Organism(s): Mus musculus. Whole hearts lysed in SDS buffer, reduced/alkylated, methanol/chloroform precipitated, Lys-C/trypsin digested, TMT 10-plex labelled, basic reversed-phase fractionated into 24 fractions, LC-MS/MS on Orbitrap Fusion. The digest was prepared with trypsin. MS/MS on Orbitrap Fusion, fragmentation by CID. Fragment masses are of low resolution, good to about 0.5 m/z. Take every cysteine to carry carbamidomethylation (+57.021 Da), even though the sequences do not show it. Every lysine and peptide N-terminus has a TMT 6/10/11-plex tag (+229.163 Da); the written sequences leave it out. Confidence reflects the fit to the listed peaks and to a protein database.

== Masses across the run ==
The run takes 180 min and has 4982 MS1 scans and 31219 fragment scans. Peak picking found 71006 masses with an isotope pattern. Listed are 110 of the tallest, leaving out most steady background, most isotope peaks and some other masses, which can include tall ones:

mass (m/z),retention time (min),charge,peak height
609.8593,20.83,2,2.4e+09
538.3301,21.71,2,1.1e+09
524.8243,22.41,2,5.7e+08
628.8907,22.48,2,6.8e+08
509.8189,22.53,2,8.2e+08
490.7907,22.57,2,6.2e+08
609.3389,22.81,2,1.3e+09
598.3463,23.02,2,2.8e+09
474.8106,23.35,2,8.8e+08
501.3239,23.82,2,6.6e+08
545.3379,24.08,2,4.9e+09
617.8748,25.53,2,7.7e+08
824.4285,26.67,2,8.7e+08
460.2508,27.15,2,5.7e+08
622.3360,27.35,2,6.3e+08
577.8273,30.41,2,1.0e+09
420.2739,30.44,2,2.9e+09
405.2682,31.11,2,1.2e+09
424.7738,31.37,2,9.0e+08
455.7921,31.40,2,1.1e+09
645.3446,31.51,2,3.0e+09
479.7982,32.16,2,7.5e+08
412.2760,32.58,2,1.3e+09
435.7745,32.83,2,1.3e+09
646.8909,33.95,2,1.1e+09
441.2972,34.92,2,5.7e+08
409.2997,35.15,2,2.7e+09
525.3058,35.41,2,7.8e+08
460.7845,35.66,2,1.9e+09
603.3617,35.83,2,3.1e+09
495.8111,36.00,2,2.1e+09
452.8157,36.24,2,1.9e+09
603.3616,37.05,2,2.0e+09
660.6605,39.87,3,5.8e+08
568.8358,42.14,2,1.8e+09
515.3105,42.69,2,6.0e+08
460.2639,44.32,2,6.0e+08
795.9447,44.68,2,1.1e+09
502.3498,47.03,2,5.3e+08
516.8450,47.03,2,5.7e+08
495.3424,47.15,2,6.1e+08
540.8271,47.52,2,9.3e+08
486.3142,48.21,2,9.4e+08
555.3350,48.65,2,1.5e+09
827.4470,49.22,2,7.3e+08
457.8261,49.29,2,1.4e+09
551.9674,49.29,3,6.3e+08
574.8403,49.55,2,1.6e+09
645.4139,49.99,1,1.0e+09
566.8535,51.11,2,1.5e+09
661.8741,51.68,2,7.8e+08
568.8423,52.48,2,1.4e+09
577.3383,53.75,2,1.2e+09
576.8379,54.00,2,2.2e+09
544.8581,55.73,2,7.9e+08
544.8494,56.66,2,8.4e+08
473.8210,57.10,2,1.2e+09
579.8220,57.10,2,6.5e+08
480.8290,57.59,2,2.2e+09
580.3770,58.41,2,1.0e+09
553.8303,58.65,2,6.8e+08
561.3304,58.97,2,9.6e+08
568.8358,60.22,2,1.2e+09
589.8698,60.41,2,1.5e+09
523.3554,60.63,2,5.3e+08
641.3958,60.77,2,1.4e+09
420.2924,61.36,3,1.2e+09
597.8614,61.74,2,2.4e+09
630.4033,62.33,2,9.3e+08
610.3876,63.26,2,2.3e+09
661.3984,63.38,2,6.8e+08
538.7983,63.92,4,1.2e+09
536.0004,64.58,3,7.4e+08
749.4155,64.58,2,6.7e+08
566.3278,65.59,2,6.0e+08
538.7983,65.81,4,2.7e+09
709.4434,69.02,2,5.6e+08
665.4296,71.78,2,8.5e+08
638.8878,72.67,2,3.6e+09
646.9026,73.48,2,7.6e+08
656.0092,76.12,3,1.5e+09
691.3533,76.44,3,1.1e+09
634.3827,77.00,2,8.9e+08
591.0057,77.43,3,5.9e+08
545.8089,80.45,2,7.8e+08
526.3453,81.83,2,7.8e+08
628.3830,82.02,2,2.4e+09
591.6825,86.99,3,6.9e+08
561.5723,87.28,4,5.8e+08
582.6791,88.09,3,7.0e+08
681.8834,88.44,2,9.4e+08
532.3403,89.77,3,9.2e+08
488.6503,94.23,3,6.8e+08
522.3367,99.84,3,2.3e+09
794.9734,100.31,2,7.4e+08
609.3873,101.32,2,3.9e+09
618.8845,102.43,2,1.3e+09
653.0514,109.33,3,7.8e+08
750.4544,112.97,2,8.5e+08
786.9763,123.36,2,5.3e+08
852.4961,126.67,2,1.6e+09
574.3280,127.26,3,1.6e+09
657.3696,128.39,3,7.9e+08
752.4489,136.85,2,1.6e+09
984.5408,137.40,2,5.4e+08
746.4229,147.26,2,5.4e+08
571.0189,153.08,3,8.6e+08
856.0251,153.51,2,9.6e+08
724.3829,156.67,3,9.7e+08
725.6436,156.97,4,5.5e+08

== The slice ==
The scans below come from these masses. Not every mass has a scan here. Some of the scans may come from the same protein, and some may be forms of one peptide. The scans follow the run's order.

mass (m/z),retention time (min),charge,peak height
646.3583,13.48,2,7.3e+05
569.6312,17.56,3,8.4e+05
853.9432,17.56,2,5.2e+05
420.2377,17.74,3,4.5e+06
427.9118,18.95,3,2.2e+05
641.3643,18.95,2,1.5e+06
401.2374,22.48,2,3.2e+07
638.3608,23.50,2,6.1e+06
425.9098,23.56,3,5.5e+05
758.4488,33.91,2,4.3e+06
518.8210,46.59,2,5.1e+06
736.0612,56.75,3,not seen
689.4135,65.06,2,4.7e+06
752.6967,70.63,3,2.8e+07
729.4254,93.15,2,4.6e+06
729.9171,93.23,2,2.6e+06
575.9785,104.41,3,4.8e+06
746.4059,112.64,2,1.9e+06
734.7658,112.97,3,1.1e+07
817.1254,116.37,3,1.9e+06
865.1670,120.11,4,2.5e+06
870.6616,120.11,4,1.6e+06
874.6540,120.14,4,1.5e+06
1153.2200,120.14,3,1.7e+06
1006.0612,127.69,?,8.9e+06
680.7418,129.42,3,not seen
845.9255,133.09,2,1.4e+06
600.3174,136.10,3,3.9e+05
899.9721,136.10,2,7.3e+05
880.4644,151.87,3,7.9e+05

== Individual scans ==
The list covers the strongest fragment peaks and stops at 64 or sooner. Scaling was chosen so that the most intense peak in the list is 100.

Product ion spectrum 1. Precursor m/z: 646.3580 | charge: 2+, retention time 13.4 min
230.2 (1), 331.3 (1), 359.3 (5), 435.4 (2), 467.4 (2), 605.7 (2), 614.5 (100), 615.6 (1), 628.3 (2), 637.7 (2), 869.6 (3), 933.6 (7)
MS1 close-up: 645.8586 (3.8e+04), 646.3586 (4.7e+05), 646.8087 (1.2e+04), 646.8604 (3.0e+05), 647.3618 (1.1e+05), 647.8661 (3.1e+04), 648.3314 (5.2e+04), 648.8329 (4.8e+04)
Peak labels: 331.3 = a1 | 467.4 = y6++ | 933.6 = y6
Shortlist:
#1 EPQGM[Oxidation]QK	low

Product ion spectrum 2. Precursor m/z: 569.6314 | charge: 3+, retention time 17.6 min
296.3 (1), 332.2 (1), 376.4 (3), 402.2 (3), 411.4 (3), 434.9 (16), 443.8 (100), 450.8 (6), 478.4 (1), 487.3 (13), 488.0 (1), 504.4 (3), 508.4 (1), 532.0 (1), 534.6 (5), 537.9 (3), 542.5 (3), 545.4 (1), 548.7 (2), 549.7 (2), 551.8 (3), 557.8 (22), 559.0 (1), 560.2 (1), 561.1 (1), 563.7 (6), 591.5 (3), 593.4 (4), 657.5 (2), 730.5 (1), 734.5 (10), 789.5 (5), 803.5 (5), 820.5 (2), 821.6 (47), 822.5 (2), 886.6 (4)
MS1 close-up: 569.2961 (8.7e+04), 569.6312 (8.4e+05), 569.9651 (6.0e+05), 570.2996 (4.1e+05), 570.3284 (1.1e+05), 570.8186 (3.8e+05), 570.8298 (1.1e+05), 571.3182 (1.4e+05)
Peak labels: 376.4 = y1 | 411.4 = b7++ | 434.9 = y6-H2O++ | 443.8 = y6++ | 487.3 = y7++ | 504.4 = y2 | 542.5 = y9-H2O++ | 591.5 = y3 | 593.4 = b11-H2O++ | 657.5 = b12-H2O++ | 734.5 = b6 | 789.5 = y5 | 803.5 = b7-H2O | 821.6 = b7 | 822.5 = b7 iso1 | 886.6 = y6
Shortlist:
#1 GGM[Oxidation]N[Deamidated]GASPPTSQK	high

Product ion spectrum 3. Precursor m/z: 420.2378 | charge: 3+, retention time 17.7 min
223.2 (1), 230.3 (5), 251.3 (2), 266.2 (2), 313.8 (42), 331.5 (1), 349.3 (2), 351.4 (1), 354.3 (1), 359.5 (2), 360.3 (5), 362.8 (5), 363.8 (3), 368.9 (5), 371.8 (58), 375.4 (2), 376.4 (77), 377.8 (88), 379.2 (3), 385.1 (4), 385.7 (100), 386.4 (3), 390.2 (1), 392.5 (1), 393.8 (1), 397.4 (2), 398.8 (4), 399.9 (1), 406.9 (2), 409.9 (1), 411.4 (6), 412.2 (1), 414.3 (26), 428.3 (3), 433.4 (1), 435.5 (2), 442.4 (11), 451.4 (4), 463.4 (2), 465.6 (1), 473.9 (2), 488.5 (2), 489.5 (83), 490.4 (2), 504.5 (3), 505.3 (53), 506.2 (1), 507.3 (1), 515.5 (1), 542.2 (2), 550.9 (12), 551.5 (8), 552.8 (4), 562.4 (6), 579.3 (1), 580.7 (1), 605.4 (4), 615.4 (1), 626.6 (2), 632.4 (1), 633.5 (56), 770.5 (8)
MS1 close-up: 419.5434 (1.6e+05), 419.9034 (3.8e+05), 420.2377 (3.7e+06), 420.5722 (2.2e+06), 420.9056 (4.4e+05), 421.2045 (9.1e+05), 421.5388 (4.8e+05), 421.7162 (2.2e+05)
Peak labels: 313.8 = y3++ | 349.3 = y4++ | 376.4 = y1 | 377.8 = y5++ | 385.7 = b5++ | 414.3 = parent-H2O+++ | 442.4 = b6++ | 489.5 = y2 | 490.4 = y2 iso1 | 505.3 = b2 | 506.2 = b2 iso1 | 562.4 = b3 | 626.6 = y3 | 633.5 = b4 | 770.5 = b5
Shortlist:
#1 CDGAHIK	very high

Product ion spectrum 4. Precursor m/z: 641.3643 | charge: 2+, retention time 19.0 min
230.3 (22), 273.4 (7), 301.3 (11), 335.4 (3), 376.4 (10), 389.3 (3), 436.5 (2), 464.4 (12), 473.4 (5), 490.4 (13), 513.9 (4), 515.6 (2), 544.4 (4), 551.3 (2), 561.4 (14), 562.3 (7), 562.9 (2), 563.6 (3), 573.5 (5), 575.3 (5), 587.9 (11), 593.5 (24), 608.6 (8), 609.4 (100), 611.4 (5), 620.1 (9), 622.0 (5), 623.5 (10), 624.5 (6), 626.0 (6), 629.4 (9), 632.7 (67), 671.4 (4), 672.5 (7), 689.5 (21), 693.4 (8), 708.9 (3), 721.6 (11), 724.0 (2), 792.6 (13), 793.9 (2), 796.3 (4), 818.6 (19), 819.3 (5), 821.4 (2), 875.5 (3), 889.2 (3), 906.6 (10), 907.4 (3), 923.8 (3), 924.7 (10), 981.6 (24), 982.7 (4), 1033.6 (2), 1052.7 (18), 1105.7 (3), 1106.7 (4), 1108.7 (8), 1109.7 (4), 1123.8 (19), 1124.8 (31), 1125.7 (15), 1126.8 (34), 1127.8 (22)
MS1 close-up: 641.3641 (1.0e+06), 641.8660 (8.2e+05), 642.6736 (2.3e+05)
Peak labels: 273.4 = a1 | 301.3 = b1 | 376.4 = y1 | 436.5 = a2 | 464.4 = b2 | 473.4 = y2-NH3 | 490.4 = y2 | 544.4 = y3-NH3 | 561.4 = y3 | 593.5 = b3 | 632.7 = parent-H2O++ | 672.5 = y4-NH3 | 689.5 = y4 | 721.6 = b4 | 792.6 = b5 | 818.6 = y5 | 906.6 = b6 | 907.4 = b6 iso1 | 981.6 = y6 | 982.7 = y6 iso1
Shortlist:
#1 AYEQANK	very high

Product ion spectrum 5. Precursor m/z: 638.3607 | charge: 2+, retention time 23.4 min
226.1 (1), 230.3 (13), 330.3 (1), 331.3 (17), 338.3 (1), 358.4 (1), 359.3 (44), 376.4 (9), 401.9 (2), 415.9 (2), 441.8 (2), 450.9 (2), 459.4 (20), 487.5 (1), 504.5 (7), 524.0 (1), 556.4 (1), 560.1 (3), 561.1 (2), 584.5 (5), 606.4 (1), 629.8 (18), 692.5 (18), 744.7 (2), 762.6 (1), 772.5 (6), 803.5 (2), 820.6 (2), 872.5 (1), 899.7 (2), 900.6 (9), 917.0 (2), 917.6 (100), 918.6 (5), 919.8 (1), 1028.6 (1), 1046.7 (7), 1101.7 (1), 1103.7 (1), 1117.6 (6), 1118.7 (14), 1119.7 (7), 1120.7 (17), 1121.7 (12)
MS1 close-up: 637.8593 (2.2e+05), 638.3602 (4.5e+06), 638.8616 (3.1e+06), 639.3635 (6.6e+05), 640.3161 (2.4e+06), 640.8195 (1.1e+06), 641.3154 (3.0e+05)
Peak labels: 331.3 = a1 | 359.3 = b1 | 376.4 = y1 | 459.4 = y6++ | 504.5 = y2 | 584.5 = b3 | 629.8 = parent-H2O++ | 692.5 = y4 | 772.5 = b5 | 820.6 = y5 | 899.7 = y6-H2O | 900.6 = b6 | 917.6 = y6 | 918.6 = y6 iso1
Shortlist:
#1 EPQGMQK	high

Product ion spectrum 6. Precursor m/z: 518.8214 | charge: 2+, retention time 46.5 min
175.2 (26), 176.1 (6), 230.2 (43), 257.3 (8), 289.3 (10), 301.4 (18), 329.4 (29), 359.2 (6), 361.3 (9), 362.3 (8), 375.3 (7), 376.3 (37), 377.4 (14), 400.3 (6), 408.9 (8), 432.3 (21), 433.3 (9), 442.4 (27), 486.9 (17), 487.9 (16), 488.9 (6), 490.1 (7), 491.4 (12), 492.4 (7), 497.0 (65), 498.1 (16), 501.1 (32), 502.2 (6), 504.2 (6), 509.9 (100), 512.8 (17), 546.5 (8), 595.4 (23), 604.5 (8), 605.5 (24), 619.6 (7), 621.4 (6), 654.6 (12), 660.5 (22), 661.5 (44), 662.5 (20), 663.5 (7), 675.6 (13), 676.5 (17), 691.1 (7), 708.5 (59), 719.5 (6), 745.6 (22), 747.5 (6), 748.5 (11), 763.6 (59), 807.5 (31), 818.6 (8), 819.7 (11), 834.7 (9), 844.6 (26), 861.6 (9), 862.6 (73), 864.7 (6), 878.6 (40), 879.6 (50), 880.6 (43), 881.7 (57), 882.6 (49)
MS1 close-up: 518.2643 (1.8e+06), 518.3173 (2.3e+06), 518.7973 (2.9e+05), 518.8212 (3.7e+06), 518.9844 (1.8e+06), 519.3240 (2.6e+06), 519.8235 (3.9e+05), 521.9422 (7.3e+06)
Peak labels: 175.2 = y1 | 257.3 = y2-NH3 | 301.4 = a1 | 329.4 = b1 | 375.3 = y3 | 432.3 = y4 | 442.4 = b2 | 509.9 = parent-H2O++ | 595.4 = y5 | 605.5 = b3 | 708.5 = y6 | 745.6 = b5-H2O | 763.6 = b5 | 834.7 = a6 | 844.6 = b6-H2O | 862.6 = b6
Shortlist:
#1 VLYGTVR	very high

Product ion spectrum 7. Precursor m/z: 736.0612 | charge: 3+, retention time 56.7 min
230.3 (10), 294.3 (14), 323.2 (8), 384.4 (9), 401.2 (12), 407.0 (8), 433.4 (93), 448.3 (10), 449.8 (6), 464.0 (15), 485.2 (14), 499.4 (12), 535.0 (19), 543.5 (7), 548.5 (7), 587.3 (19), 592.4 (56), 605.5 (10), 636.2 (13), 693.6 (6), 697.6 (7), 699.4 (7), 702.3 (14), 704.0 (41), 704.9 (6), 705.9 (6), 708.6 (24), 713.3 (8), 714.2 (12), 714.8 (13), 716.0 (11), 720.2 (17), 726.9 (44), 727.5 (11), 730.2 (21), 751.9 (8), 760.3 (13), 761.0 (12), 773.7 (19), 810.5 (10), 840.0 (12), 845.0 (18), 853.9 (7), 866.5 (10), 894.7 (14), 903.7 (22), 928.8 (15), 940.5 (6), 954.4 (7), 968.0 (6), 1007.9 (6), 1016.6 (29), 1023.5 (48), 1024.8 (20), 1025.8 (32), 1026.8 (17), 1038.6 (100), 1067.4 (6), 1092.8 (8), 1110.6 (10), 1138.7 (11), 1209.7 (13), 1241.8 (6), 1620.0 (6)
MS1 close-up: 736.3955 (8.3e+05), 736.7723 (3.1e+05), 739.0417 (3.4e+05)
Peak labels: 294.3 = b1++ | 401.2 = y3 | 407.0 = b3++ | 464.0 = b4++ | 499.4 = b5++ | 535.0 = b6++ | 587.3 = b1 | 592.4 = b7++ | 605.5 = y10++ | 636.2 = b8++ | 708.6 = b9-H2O++ | 730.2 = parent-H2O+++ | 751.9 = b10-H2O++ | 761.0 = b10++ | 773.7 = y6 | 810.5 = y14++ | 845.0 = b11-H2O++ | 853.9 = b11++ | 894.7 = b12-H2O++ | 903.7 = b12++ | 1007.9 = b14-H2O++ | 1016.6 = b14++ | 1023.5 = y8 | 1138.7 = y9 | 1209.7 = y10 | 1620.0 = y14
Shortlist:
#1 KPQNAADSYSWVPER	very high

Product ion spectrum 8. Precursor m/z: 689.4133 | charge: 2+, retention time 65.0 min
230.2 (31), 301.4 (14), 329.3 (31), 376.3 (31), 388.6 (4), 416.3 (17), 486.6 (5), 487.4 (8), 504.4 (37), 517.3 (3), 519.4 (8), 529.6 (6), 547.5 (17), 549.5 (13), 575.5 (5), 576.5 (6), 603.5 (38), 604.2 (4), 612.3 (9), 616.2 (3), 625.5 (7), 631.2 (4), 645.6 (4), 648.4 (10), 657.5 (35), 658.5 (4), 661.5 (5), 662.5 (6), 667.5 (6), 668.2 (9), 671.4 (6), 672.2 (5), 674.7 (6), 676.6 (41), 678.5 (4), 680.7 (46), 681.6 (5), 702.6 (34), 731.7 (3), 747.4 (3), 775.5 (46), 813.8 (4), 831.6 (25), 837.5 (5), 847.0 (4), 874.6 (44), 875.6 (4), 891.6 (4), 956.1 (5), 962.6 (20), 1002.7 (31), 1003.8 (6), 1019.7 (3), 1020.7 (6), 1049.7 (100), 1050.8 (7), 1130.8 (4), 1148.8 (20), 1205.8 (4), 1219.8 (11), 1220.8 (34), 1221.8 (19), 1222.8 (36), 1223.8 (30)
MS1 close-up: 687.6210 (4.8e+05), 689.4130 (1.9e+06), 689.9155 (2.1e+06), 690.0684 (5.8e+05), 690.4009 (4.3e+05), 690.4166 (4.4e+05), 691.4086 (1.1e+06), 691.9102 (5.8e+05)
Peak labels: 301.4 = a1 | 329.3 = b1 | 376.3 = y1 | 416.3 = b2 | 487.4 = y2-NH3 | 504.4 = y2 | 519.4 = a3 | 547.5 = b3 | 603.5 = y3 | 648.4 = a4 | 676.6 = b4 | 680.7 = parent-H2O++ | 702.6 = y4 | 775.5 = b5 | 831.6 = y5 | 874.6 = b6 | 875.6 = b6 iso1 | 962.6 = y6 | 1002.7 = b7 | 1003.8 = b7 iso1 | 1049.7 = y7 | 1050.8 = y7 iso1
Shortlist:
#1 VSMEVVQK	very high

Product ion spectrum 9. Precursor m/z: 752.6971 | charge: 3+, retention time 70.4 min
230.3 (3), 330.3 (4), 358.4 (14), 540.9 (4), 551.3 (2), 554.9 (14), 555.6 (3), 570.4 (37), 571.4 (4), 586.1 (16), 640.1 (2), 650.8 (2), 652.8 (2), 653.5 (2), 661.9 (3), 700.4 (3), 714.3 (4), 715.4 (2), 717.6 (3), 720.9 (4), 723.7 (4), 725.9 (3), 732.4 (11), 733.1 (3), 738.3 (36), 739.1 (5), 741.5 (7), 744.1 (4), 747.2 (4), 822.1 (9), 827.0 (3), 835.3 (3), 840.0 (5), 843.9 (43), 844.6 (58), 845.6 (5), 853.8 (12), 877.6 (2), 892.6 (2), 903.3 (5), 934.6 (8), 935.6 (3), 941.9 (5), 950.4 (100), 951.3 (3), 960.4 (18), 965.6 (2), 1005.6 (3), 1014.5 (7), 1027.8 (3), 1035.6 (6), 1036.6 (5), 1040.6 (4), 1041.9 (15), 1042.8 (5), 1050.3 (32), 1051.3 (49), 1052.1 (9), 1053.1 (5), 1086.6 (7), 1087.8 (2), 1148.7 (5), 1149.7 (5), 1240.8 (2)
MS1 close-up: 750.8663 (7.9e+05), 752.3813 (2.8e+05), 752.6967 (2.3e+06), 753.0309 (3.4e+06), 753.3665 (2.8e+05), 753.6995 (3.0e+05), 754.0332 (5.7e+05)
Peak labels: 330.3 = a1 | 358.4 = b1 | 551.3 = y4 | 554.9 = b9++ | 570.4 = b3 | 571.4 = b3 iso1 | 661.9 = b11++ | 843.9 = y15++ | 853.8 = b14++ | 877.6 = y6 | 934.6 = y7 | 935.6 = y7 iso1 | 950.4 = y17++ | 960.4 = b16++ | 1035.6 = y8 | 1041.9 = b17++ | 1148.7 = y9
Shortlist:
#1 QPDTTGGAEITGYYVNYR, carrying a sodium ion in place of a proton (+21.982 Da) at an undetermined site	high

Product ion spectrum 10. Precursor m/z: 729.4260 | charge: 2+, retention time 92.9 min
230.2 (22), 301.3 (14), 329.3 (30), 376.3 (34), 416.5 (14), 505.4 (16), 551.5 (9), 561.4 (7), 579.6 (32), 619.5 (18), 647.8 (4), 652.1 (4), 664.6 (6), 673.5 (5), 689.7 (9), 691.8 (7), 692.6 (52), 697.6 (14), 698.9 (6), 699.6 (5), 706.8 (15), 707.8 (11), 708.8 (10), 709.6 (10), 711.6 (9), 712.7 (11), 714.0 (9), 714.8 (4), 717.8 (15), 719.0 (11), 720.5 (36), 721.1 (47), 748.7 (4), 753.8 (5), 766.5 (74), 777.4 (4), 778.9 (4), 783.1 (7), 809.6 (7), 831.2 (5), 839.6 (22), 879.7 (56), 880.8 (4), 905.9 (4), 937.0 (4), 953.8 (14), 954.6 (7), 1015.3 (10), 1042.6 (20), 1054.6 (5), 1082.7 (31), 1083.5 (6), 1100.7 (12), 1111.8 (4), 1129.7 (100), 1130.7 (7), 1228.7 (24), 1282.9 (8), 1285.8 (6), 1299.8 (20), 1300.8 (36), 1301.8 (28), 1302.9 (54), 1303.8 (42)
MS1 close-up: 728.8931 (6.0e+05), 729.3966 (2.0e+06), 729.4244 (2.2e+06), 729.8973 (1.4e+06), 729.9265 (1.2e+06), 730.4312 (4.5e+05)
Peak labels: 301.3 = a1 | 329.3 = b1 | 376.3 = y1 | 416.5 = b2 | 505.4 = y2 | 551.5 = a3 | 561.4 = b3-H2O | 579.6 = b3 | 619.5 = y3 | 664.6 = a4 | 692.6 = b4 | 720.5 = parent-H2O++ | 766.5 = y4 | 839.6 = b5 | 879.7 = y5 | 880.8 = y5 iso1 | 1042.6 = y6 | 1054.6 = a7 | 1082.7 = b7 | 1083.5 = b7 iso1 | 1111.8 = y7-H2O | 1129.7 = y7 | 1130.7 = y7 iso1
Shortlist:
#1 VSYIFNEK	very high

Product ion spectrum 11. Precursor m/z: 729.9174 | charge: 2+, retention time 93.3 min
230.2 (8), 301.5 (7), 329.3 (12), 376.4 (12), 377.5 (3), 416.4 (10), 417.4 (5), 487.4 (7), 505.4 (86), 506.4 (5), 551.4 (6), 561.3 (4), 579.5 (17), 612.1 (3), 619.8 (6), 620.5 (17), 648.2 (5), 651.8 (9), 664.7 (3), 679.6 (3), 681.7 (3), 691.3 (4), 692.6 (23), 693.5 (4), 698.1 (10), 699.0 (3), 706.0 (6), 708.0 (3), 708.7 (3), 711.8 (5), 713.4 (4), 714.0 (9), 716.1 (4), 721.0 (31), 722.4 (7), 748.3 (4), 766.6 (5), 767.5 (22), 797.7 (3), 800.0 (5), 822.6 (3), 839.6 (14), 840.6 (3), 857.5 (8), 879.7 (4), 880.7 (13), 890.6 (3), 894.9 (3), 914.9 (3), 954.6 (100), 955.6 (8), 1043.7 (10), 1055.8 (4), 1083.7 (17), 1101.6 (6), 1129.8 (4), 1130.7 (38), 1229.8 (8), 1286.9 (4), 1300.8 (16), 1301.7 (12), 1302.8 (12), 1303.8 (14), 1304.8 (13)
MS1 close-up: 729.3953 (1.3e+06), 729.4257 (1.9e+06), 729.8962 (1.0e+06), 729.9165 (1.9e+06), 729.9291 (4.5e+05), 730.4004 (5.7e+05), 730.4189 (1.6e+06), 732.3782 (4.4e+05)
Against scan 10, this peptide measures about 0.98 Da heavier. Shared peaks include scan 10's b1, b2, b3, b4, b5, y1 and y2.
Peak labels: 301.5 = a1 | 329.3 = b1 | 376.4 = y1 | 377.5 = y1 iso1 | 416.4 = b2 | 487.4 = y2-H2O | 505.4 = y2 | 506.4 = y2 iso1 | 551.4 = a3 | 579.5 = b3 | 620.5 = y3 | 692.6 = b4 | 693.5 = b4 iso1 | 721.0 = parent-H2O++ | 767.5 = y4 | 839.6 = b5 | 840.6 = b5 iso1 | 880.7 = y5 | 954.6 = b6 | 955.6 = b6 iso1 | 1043.7 = y6 | 1055.8 = a7 | 1083.7 = b7 | 1130.7 = y7
Shortlist:
#1 VSYIFN[Deamidated]EK	very high

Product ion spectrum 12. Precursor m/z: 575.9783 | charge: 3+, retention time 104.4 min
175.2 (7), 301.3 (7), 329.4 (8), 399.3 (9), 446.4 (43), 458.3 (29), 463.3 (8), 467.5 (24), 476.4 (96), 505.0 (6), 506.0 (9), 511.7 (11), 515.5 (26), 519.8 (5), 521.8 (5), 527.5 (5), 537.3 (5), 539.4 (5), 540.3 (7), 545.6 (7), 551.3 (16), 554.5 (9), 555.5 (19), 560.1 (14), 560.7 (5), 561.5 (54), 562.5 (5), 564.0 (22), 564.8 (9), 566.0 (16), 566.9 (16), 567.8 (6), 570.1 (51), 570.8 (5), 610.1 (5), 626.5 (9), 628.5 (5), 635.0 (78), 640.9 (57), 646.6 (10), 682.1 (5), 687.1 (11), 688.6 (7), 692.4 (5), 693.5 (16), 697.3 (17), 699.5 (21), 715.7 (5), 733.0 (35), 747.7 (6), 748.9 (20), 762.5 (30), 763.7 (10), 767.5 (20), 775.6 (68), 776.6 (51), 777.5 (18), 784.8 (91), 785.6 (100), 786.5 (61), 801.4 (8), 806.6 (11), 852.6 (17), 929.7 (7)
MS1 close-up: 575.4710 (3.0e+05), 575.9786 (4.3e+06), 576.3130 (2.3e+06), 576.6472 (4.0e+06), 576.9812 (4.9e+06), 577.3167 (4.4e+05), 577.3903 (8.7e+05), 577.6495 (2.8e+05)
Peak labels: no ion series assigned
Shortlist: unassigned

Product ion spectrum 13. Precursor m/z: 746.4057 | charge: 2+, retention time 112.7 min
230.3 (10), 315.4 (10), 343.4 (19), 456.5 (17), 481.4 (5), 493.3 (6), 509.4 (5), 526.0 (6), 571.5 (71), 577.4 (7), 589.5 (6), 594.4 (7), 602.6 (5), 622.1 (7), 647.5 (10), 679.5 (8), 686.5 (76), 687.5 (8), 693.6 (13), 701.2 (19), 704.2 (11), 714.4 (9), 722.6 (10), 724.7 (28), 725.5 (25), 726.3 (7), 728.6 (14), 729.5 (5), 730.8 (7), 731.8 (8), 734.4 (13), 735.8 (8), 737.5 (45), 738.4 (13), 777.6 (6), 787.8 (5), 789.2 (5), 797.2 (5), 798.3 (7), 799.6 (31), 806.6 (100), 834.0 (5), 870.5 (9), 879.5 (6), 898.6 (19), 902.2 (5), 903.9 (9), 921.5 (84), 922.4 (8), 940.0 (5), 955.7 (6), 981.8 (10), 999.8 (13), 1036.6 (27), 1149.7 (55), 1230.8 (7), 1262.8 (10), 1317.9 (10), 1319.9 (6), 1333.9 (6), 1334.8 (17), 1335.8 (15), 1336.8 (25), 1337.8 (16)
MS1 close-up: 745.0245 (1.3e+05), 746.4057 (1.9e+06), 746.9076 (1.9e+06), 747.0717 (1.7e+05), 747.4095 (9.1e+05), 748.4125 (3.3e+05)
Peak labels: 315.4 = a1 | 343.4 = b1 | 456.5 = b2 | 493.3 = y4 | 571.5 = b3 | 577.4 = y5-NH3 | 594.4 = y5 | 686.5 = b4 | 687.5 = b4 iso1 | 693.6 = y6 | 737.5 = parent-H2O++ | 799.6 = b5 | 806.6 = y7 | 898.6 = b6 | 921.5 = y8 | 922.4 = y8 iso1 | 981.8 = b7-H2O | 999.8 = b7 | 1036.6 = y9 | 1149.7 = y10 | 1230.8 = b9 | 1317.9 = b10
Shortlist:
#1 LLDDLVTCASR	very high

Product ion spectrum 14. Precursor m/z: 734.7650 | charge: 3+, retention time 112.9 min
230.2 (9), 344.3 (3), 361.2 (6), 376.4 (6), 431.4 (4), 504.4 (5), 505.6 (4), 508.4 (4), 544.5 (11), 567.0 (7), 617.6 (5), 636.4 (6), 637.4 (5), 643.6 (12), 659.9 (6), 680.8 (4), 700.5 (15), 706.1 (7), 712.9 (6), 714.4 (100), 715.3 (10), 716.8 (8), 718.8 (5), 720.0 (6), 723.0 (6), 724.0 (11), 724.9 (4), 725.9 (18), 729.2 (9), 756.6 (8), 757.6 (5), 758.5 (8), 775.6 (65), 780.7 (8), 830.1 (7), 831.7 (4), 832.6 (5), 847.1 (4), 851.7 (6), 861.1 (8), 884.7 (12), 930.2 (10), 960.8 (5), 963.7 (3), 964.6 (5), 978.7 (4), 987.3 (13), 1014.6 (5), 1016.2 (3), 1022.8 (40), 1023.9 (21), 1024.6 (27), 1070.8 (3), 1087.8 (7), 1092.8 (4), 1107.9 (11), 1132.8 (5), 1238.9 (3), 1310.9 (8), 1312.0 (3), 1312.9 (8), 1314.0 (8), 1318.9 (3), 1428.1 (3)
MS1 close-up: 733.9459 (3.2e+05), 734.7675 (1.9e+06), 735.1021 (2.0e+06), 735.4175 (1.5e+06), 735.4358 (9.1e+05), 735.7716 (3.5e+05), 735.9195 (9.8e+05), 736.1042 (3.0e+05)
Peak labels: 344.3 = b1 | 431.4 = b2 | 544.5 = b3 | 567.0 = y8++ | 643.6 = b4 | 714.4 = b8++ | 724.0 = y10++ | 729.2 = parent-H2O+++ | 756.6 = b5 | 757.6 = b5 iso1 | 758.5 = y7-NH3 | 775.6 = y7 | 780.7 = y11++ | 830.1 = y12++ | 861.1 = b11++ | 884.7 = b6 | 930.2 = y14++ | 1014.6 = b14++ | 1070.8 = b7 | 1132.8 = y8 | 1318.9 = y9 | 1428.1 = b8
Shortlist:
#1 NSLVLQWKPPVYSGR	very high

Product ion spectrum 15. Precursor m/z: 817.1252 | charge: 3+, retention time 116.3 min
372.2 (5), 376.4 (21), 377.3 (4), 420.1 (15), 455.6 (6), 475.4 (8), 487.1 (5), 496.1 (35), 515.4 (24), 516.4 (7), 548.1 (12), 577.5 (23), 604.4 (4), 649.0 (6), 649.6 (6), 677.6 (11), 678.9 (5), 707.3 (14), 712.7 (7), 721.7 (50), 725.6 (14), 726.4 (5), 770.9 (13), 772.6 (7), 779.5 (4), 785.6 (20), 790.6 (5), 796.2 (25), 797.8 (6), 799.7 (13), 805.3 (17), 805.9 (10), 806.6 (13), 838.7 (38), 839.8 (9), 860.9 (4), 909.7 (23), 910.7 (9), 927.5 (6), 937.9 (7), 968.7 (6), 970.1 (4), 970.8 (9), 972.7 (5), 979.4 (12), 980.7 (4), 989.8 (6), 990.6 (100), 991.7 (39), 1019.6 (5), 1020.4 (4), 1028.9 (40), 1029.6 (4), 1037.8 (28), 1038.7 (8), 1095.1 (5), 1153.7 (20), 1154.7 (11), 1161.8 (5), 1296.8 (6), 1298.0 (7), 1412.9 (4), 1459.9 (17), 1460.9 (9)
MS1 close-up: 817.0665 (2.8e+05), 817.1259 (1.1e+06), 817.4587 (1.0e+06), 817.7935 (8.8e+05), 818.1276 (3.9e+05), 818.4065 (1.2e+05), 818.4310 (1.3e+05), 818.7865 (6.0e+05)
Peak labels: 376.4 = y1 | 377.3 = y1 iso1 | 420.1 = b6++ | 475.4 = y2 | 496.1 = y7++ | 515.4 = b3 | 516.4 = b3 iso1 | 548.1 = b9++ | 577.5 = y8++ | 649.0 = b11++ | 677.6 = y4 | 707.3 = y11++ | 721.7 = b12-H2O++ | 725.6 = b5 | 726.4 = b5 iso1 | 770.9 = y12++ | 806.6 = y5 | 838.7 = b6 | 839.8 = b6 iso1 | 909.7 = b7 | 910.7 = b7 iso1 | 972.7 = y7-H2O | 979.4 = b17-H2O++ | 990.6 = y7 | 991.7 = y7 iso1 | 1028.9 = b18-H2O++ | 1037.8 = b8 or b18++ | 1153.7 = y8 | 1154.7 = y8 iso1 | 1296.8 = b11 | 1412.9 = y11 | 1459.9 = b12 | 1460.9 = b12 iso1
Shortlist:
#1 VSVPLIAQGN[Deamidated]SYPSETTVK	moderate
#2 VSVPLIAQ[Deamidated]GNSYPSETTVK	very low
Same sequence; the site is what is uncertain.

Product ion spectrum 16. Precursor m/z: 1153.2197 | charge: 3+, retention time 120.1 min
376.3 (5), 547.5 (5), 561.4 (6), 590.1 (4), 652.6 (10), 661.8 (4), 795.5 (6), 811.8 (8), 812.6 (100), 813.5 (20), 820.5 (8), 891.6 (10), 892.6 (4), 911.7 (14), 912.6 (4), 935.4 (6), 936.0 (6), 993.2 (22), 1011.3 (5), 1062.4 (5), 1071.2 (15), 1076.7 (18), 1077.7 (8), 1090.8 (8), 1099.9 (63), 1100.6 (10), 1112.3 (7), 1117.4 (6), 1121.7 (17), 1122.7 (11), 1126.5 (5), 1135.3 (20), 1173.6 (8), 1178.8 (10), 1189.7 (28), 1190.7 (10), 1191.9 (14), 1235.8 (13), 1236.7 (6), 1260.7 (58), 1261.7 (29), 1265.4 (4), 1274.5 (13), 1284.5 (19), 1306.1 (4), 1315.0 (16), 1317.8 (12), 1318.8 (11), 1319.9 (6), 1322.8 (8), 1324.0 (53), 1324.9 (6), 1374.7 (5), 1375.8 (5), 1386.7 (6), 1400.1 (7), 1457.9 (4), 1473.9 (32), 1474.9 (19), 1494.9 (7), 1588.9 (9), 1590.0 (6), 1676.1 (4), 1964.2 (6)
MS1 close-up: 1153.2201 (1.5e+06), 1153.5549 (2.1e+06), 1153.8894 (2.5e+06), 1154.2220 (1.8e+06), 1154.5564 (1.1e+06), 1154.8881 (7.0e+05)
Peak labels: 376.3 = y1 | 547.5 = b3 | 561.4 = y7++ | 590.1 = y8++ | 652.6 = y3 | 812.6 = y4 | 813.5 = y4 iso1 | 820.5 = b5 | 891.6 = b6 | 892.6 = b6 iso1 | 911.7 = y5 | 912.6 = y5 iso1 | 993.2 = y16++ | 1011.3 = b18++ | 1071.2 = y18++ | 1076.7 = b8 | 1077.7 = b8 iso1 | 1090.8 = y19-H2O++ | 1099.9 = y19++ | 1112.3 = b20++ | 1121.7 = y7 | 1122.7 = y7 iso1 | 1135.3 = y20++ | 1178.8 = y8 | 1189.7 = b9 | 1190.7 = b9 iso1 | 1191.9 = y21++ | 1235.8 = y9 | 1236.7 = y9 iso1 | 1260.7 = b10 | 1261.7 = b10 iso1 | 1265.4 = b24-H2O++ | 1274.5 = b24++ | 1284.5 = y23++ | 1317.8 = b11 | 1318.8 = b11 iso1 | 1322.8 = y10 | 1324.0 = b25++ | 1374.7 = b12 | 1375.8 = b12 iso1 | 1473.9 = b13 | 1474.9 = b13 iso1 | 1494.9 = y12 | 1588.9 = b14 | 1590.0 = b14 iso1 | 1676.1 = b15 | 1964.2 = b17
Shortlist:
#1 STELCAGQLAGGVDSCQGDSGGPLVCFEK	very high

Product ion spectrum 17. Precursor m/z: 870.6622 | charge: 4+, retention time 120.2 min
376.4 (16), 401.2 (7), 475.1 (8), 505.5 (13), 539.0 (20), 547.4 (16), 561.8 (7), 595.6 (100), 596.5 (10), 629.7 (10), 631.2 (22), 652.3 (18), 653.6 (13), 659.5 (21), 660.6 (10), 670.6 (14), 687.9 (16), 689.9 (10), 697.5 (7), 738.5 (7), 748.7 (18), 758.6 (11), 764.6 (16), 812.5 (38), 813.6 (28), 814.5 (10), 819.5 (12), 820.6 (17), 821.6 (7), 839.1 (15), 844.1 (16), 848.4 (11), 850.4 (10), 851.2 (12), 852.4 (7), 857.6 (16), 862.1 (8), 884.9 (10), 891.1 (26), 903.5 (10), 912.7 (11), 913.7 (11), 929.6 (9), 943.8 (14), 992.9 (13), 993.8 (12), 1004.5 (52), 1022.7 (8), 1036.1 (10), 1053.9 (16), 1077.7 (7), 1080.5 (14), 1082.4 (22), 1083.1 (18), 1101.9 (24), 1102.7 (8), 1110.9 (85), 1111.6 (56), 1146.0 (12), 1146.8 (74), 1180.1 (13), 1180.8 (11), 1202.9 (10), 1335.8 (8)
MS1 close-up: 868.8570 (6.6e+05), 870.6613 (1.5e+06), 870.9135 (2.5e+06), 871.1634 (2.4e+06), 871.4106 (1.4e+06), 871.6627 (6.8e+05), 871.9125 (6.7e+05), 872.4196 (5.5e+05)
Peak labels: no ion series assigned
Shortlist: not identified

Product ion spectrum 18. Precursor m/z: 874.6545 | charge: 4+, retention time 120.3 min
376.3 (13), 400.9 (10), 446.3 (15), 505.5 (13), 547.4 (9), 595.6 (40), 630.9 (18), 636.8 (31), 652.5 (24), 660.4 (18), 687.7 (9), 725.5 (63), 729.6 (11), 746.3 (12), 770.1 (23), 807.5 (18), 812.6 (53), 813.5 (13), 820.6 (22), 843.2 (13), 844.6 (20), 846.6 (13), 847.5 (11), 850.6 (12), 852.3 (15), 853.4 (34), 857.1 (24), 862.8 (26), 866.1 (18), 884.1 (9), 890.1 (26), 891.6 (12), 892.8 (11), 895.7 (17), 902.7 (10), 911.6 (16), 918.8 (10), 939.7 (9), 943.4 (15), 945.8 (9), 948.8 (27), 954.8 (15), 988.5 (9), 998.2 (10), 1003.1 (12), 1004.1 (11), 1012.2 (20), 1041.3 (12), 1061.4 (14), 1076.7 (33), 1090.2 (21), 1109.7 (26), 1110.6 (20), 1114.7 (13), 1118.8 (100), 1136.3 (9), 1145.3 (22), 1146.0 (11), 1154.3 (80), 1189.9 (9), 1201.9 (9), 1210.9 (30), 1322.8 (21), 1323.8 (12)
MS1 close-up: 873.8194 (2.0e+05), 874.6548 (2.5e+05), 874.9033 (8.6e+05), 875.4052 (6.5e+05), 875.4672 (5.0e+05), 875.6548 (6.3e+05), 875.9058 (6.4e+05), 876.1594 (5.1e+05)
Compared with scan 16, the neutral mass is about 37.95 Da heavier. The peaks in common include scan 16's b5, b6, b8, b9, y3, y4, y5 and y10. Shifted by that mass, divided by the ion's charge: that scan's y16++ to 1012.2, y18++ to 1090.2, y19++ to 1118.8, y20++ to 1154.3, y21++ to 1210.9.
Peak labels: 505.5 = y2 | 547.4 = b3 | 595.6 = b9++ | 652.5 = y3 | 812.6 = y4 | 813.5 = y4 iso1 | 820.6 = b5 | 891.6 = b6 | 911.6 = y5 | 1012.2 = y16++ | 1076.7 = b8 | 1090.2 = y18++ | 1118.8 = y19++ | 1154.3 = y20++ | 1189.9 = b9 | 1210.9 = y21++ | 1322.8 = y10 | 1323.8 = y10 iso1
Shortlist:
#1 STELCAGQLAGGVDSCQGDSGGPLVCFEK with a calcium ion in place of two protons (+37.947 Da) (unlocalised)	high

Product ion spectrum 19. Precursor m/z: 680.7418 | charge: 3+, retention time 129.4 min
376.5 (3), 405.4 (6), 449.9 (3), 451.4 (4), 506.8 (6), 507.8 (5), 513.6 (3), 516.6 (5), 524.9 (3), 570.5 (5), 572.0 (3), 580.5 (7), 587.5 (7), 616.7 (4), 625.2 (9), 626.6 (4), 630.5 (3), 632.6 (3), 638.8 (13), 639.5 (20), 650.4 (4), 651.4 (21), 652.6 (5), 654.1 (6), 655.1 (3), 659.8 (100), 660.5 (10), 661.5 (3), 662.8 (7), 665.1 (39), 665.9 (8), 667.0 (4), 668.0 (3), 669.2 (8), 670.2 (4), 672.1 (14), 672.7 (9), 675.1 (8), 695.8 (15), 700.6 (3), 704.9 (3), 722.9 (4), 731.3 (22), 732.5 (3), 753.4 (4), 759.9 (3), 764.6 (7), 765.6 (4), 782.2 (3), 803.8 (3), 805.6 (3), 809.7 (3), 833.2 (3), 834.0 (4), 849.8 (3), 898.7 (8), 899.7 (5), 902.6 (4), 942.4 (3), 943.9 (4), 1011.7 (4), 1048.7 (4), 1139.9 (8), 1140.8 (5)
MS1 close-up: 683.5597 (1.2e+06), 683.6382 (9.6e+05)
Peak labels: 376.5 = y1 | 449.9 = b8++ | 513.6 = b3 | 570.5 = b4 | 572.0 = y8++ | 580.5 = y3 | 638.8 = b11++ | 651.4 = y4 | 652.6 = y4 iso1 | 695.8 = b12++ | 731.3 = b13++ | 833.2 = b15++ | 898.7 = b8 | 899.7 = b8 iso1 | 1139.9 = b10 | 1140.8 = b10 iso1
Shortlist:
#1 IAVGISGAIQHLAGM[Oxidation]K	very high

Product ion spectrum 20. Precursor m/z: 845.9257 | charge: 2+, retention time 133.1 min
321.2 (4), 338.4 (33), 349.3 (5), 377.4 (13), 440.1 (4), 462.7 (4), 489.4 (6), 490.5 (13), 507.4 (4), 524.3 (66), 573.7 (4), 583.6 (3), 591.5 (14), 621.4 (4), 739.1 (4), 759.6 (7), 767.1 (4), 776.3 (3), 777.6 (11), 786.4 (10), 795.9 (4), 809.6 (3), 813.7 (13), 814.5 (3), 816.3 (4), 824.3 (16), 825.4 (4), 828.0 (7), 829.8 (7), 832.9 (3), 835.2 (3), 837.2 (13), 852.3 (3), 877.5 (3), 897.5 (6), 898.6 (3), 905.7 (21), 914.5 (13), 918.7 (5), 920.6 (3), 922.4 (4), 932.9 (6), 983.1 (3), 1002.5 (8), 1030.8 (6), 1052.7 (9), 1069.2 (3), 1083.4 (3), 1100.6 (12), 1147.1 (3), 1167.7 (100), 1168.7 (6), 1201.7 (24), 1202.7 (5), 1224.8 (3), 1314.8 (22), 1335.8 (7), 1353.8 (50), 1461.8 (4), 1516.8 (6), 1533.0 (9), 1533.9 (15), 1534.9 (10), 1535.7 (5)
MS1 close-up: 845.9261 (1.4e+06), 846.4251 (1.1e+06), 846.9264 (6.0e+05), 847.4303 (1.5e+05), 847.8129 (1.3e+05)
Peak labels: 321.2 = y2-NH3 | 338.4 = y2 | 349.3 = a1 | 377.4 = b1 | 490.5 = b2 | 507.4 = y4-NH3 | 524.3 = y4 | 591.5 = b3 | 621.4 = y5-H2O | 759.6 = b4-H2O | 777.6 = b4 | 786.4 = y6 | 837.2 = parent-H2O++ | 897.5 = y7-NH3 | 898.6 = y7-NH3 iso1 | 905.7 = b5 | 914.5 = y7 | 1052.7 = b6 | 1100.6 = y8 | 1167.7 = b7 | 1168.7 = b7 iso1 | 1201.7 = y9 | 1202.7 = y9 iso1 | 1224.8 = b8 | 1314.8 = y10 | 1335.8 = b9-H2O | 1353.8 = b9 | 1516.8 = b10
Shortlist:
#1 FLTWQFDGEYR	very high

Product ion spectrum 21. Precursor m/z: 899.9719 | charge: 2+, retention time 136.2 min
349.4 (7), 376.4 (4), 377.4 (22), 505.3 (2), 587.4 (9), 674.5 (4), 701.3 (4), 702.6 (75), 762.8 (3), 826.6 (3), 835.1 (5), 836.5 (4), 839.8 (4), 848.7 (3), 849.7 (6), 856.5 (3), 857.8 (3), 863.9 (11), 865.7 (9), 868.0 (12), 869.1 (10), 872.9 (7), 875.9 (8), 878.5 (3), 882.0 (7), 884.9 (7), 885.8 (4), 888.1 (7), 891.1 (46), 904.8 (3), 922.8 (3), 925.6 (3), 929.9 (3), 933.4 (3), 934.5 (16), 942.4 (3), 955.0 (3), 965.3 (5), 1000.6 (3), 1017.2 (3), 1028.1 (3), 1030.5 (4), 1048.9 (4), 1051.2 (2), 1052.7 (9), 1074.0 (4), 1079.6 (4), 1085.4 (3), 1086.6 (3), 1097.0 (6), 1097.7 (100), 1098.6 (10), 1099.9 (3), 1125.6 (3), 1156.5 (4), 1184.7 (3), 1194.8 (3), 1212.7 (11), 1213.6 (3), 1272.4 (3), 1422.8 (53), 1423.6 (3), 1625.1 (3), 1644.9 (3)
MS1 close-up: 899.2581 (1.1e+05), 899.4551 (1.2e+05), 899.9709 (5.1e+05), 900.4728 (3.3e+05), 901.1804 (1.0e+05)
Peak labels: 349.4 = a1 | 376.4 = y3-NH3 | 377.4 = b1 | 587.4 = y5 or b3 | 702.6 = b4 | 865.7 = b5 | 891.1 = parent-H2O++ | 934.5 = y8 | 1079.6 = y9-H2O | 1097.7 = y9 | 1098.6 = y9 iso1 | 1125.6 = b7 | 1184.7 = a8 | 1212.7 = y10 or b8 | 1422.8 = y12 | 1423.6 = y12 iso1 | 1625.1 = b12
Shortlist:
#1 FPIDYPYSPPAFR	very high

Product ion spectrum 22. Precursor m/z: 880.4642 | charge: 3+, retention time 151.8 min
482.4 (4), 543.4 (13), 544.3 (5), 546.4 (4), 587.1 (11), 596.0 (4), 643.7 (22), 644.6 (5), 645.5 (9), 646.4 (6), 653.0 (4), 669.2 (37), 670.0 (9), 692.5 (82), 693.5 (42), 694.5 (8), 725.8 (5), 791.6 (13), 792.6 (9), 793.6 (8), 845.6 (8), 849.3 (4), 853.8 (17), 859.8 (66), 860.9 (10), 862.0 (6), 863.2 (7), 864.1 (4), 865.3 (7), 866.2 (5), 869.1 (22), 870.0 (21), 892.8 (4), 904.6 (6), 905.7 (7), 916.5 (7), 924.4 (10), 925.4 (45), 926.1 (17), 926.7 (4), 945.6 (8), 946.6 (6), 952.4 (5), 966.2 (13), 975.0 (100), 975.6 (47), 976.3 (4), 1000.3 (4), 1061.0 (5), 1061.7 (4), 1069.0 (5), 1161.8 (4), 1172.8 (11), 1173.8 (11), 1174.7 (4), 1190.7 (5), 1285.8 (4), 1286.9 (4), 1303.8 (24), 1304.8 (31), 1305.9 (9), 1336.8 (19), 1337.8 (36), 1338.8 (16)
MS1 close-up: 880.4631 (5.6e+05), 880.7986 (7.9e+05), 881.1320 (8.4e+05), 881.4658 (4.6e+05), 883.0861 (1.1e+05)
Peak labels: 482.4 = y4 | 543.4 = b3 | 544.3 = b3 iso1 | 643.7 = b11-H2O++ | 669.2 = y12++ | 692.5 = y6 | 693.5 = y6 iso1 | 791.6 = y7 | 859.8 = b15-H2O++ | 904.6 = y8 | 925.4 = b16++ | 945.6 = b7 | 946.6 = b7 iso1 | 975.0 = b17++ | 1172.8 = b10-H2O | 1190.7 = b10 | 1285.8 = b11-H2O | 1303.8 = b11 | 1336.8 = y12
Shortlist:
#1 SLLSGEETGSLPGN[Deamidated]YLVPIYSGR	moderate

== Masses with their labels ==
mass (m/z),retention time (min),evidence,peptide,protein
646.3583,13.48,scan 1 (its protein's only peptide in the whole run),EPQGM[Oxidation]QK (uncertain),"Mlip, if the peptide is right (rests on one peptide)"
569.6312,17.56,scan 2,GGM[Oxidation]N[Deamidated]GASPPTSQK,Myom1
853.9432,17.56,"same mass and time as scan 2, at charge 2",GGM[Oxidation]N[Deamidated]GASPPTSQK,Myom1
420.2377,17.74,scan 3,CDGAHIK,Cisd1
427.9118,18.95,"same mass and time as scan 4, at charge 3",AYEQANK,Fry
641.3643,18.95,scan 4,AYEQANK,Fry
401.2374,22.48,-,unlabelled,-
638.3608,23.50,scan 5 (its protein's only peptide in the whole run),EPQGMQK,Mlip (rests on one peptide)
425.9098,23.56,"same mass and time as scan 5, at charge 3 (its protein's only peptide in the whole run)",EPQGMQK,Mlip (rests on one peptide)
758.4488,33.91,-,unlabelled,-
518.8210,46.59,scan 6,VLYGTVR,Ado
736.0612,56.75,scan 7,KPQNAADSYSWVPER,Cd93
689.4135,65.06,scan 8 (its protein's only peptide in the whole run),VSMEVVQK,Cryzl1 (rests on one peptide)
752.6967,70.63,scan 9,"QPDTTGGAEITGYYVNYR and a sodium ion in place of a proton (+21.982 Da), position not fixed by the fragments",Myom1
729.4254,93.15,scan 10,VSYIFNEK,Myom1
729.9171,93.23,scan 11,VSYIFN[Deamidated]EK,Myom1
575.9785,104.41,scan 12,unlabelled,-
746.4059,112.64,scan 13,LLDDLVTCASR,Cd93
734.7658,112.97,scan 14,NSLVLQWKPPVYSGR,Myom1
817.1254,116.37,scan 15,VSVPLIAQGN[Deamidated]SYPSETTVK (site uncertain),Lamc1
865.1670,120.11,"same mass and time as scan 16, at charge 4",STELCAGQLAGGVDSCQGDSGGPLVCFEK,Plg
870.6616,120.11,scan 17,unlabelled,-
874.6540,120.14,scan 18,STELCAGQLAGGVDSCQGDSGGPLVCFEK with a calcium ion in place of two protons (+37.947 Da); the site is not settled,Plg
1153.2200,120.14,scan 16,STELCAGQLAGGVDSCQGDSGGPLVCFEK,Plg
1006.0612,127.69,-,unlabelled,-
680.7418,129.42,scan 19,IAVGISGAIQHLAGM[Oxidation]K,Etfa
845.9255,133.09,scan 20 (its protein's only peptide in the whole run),FLTWQFDGEYR,Tomm40l (rests on one peptide)
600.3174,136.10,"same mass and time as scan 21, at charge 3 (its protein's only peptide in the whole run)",FPIDYPYSPPAFR,Cdc34 (rests on one peptide)
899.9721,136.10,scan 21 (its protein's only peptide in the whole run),FPIDYPYSPPAFR,Cdc34 (rests on one peptide)
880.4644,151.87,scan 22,SLLSGEETGSLPGN[Deamidated]YLVPIYSGR (uncertain),"Myom1, if the peptide is right"

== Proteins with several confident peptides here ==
- Scans 2, 9, 10, 11 and 14: 4 peptides of Myomesin-1 (Myom1, Q62234). These scans cover residues 839-851, 938-955, 1035-1049 and 1257-1264 of its 1667 residues. Scan 22 may belong here too.
- Scans 7 and 13: 2 peptides of Complement component C1q receptor (Cd93, O89103). These scans cover residues 290-300 and 612-626 of its 644 residues.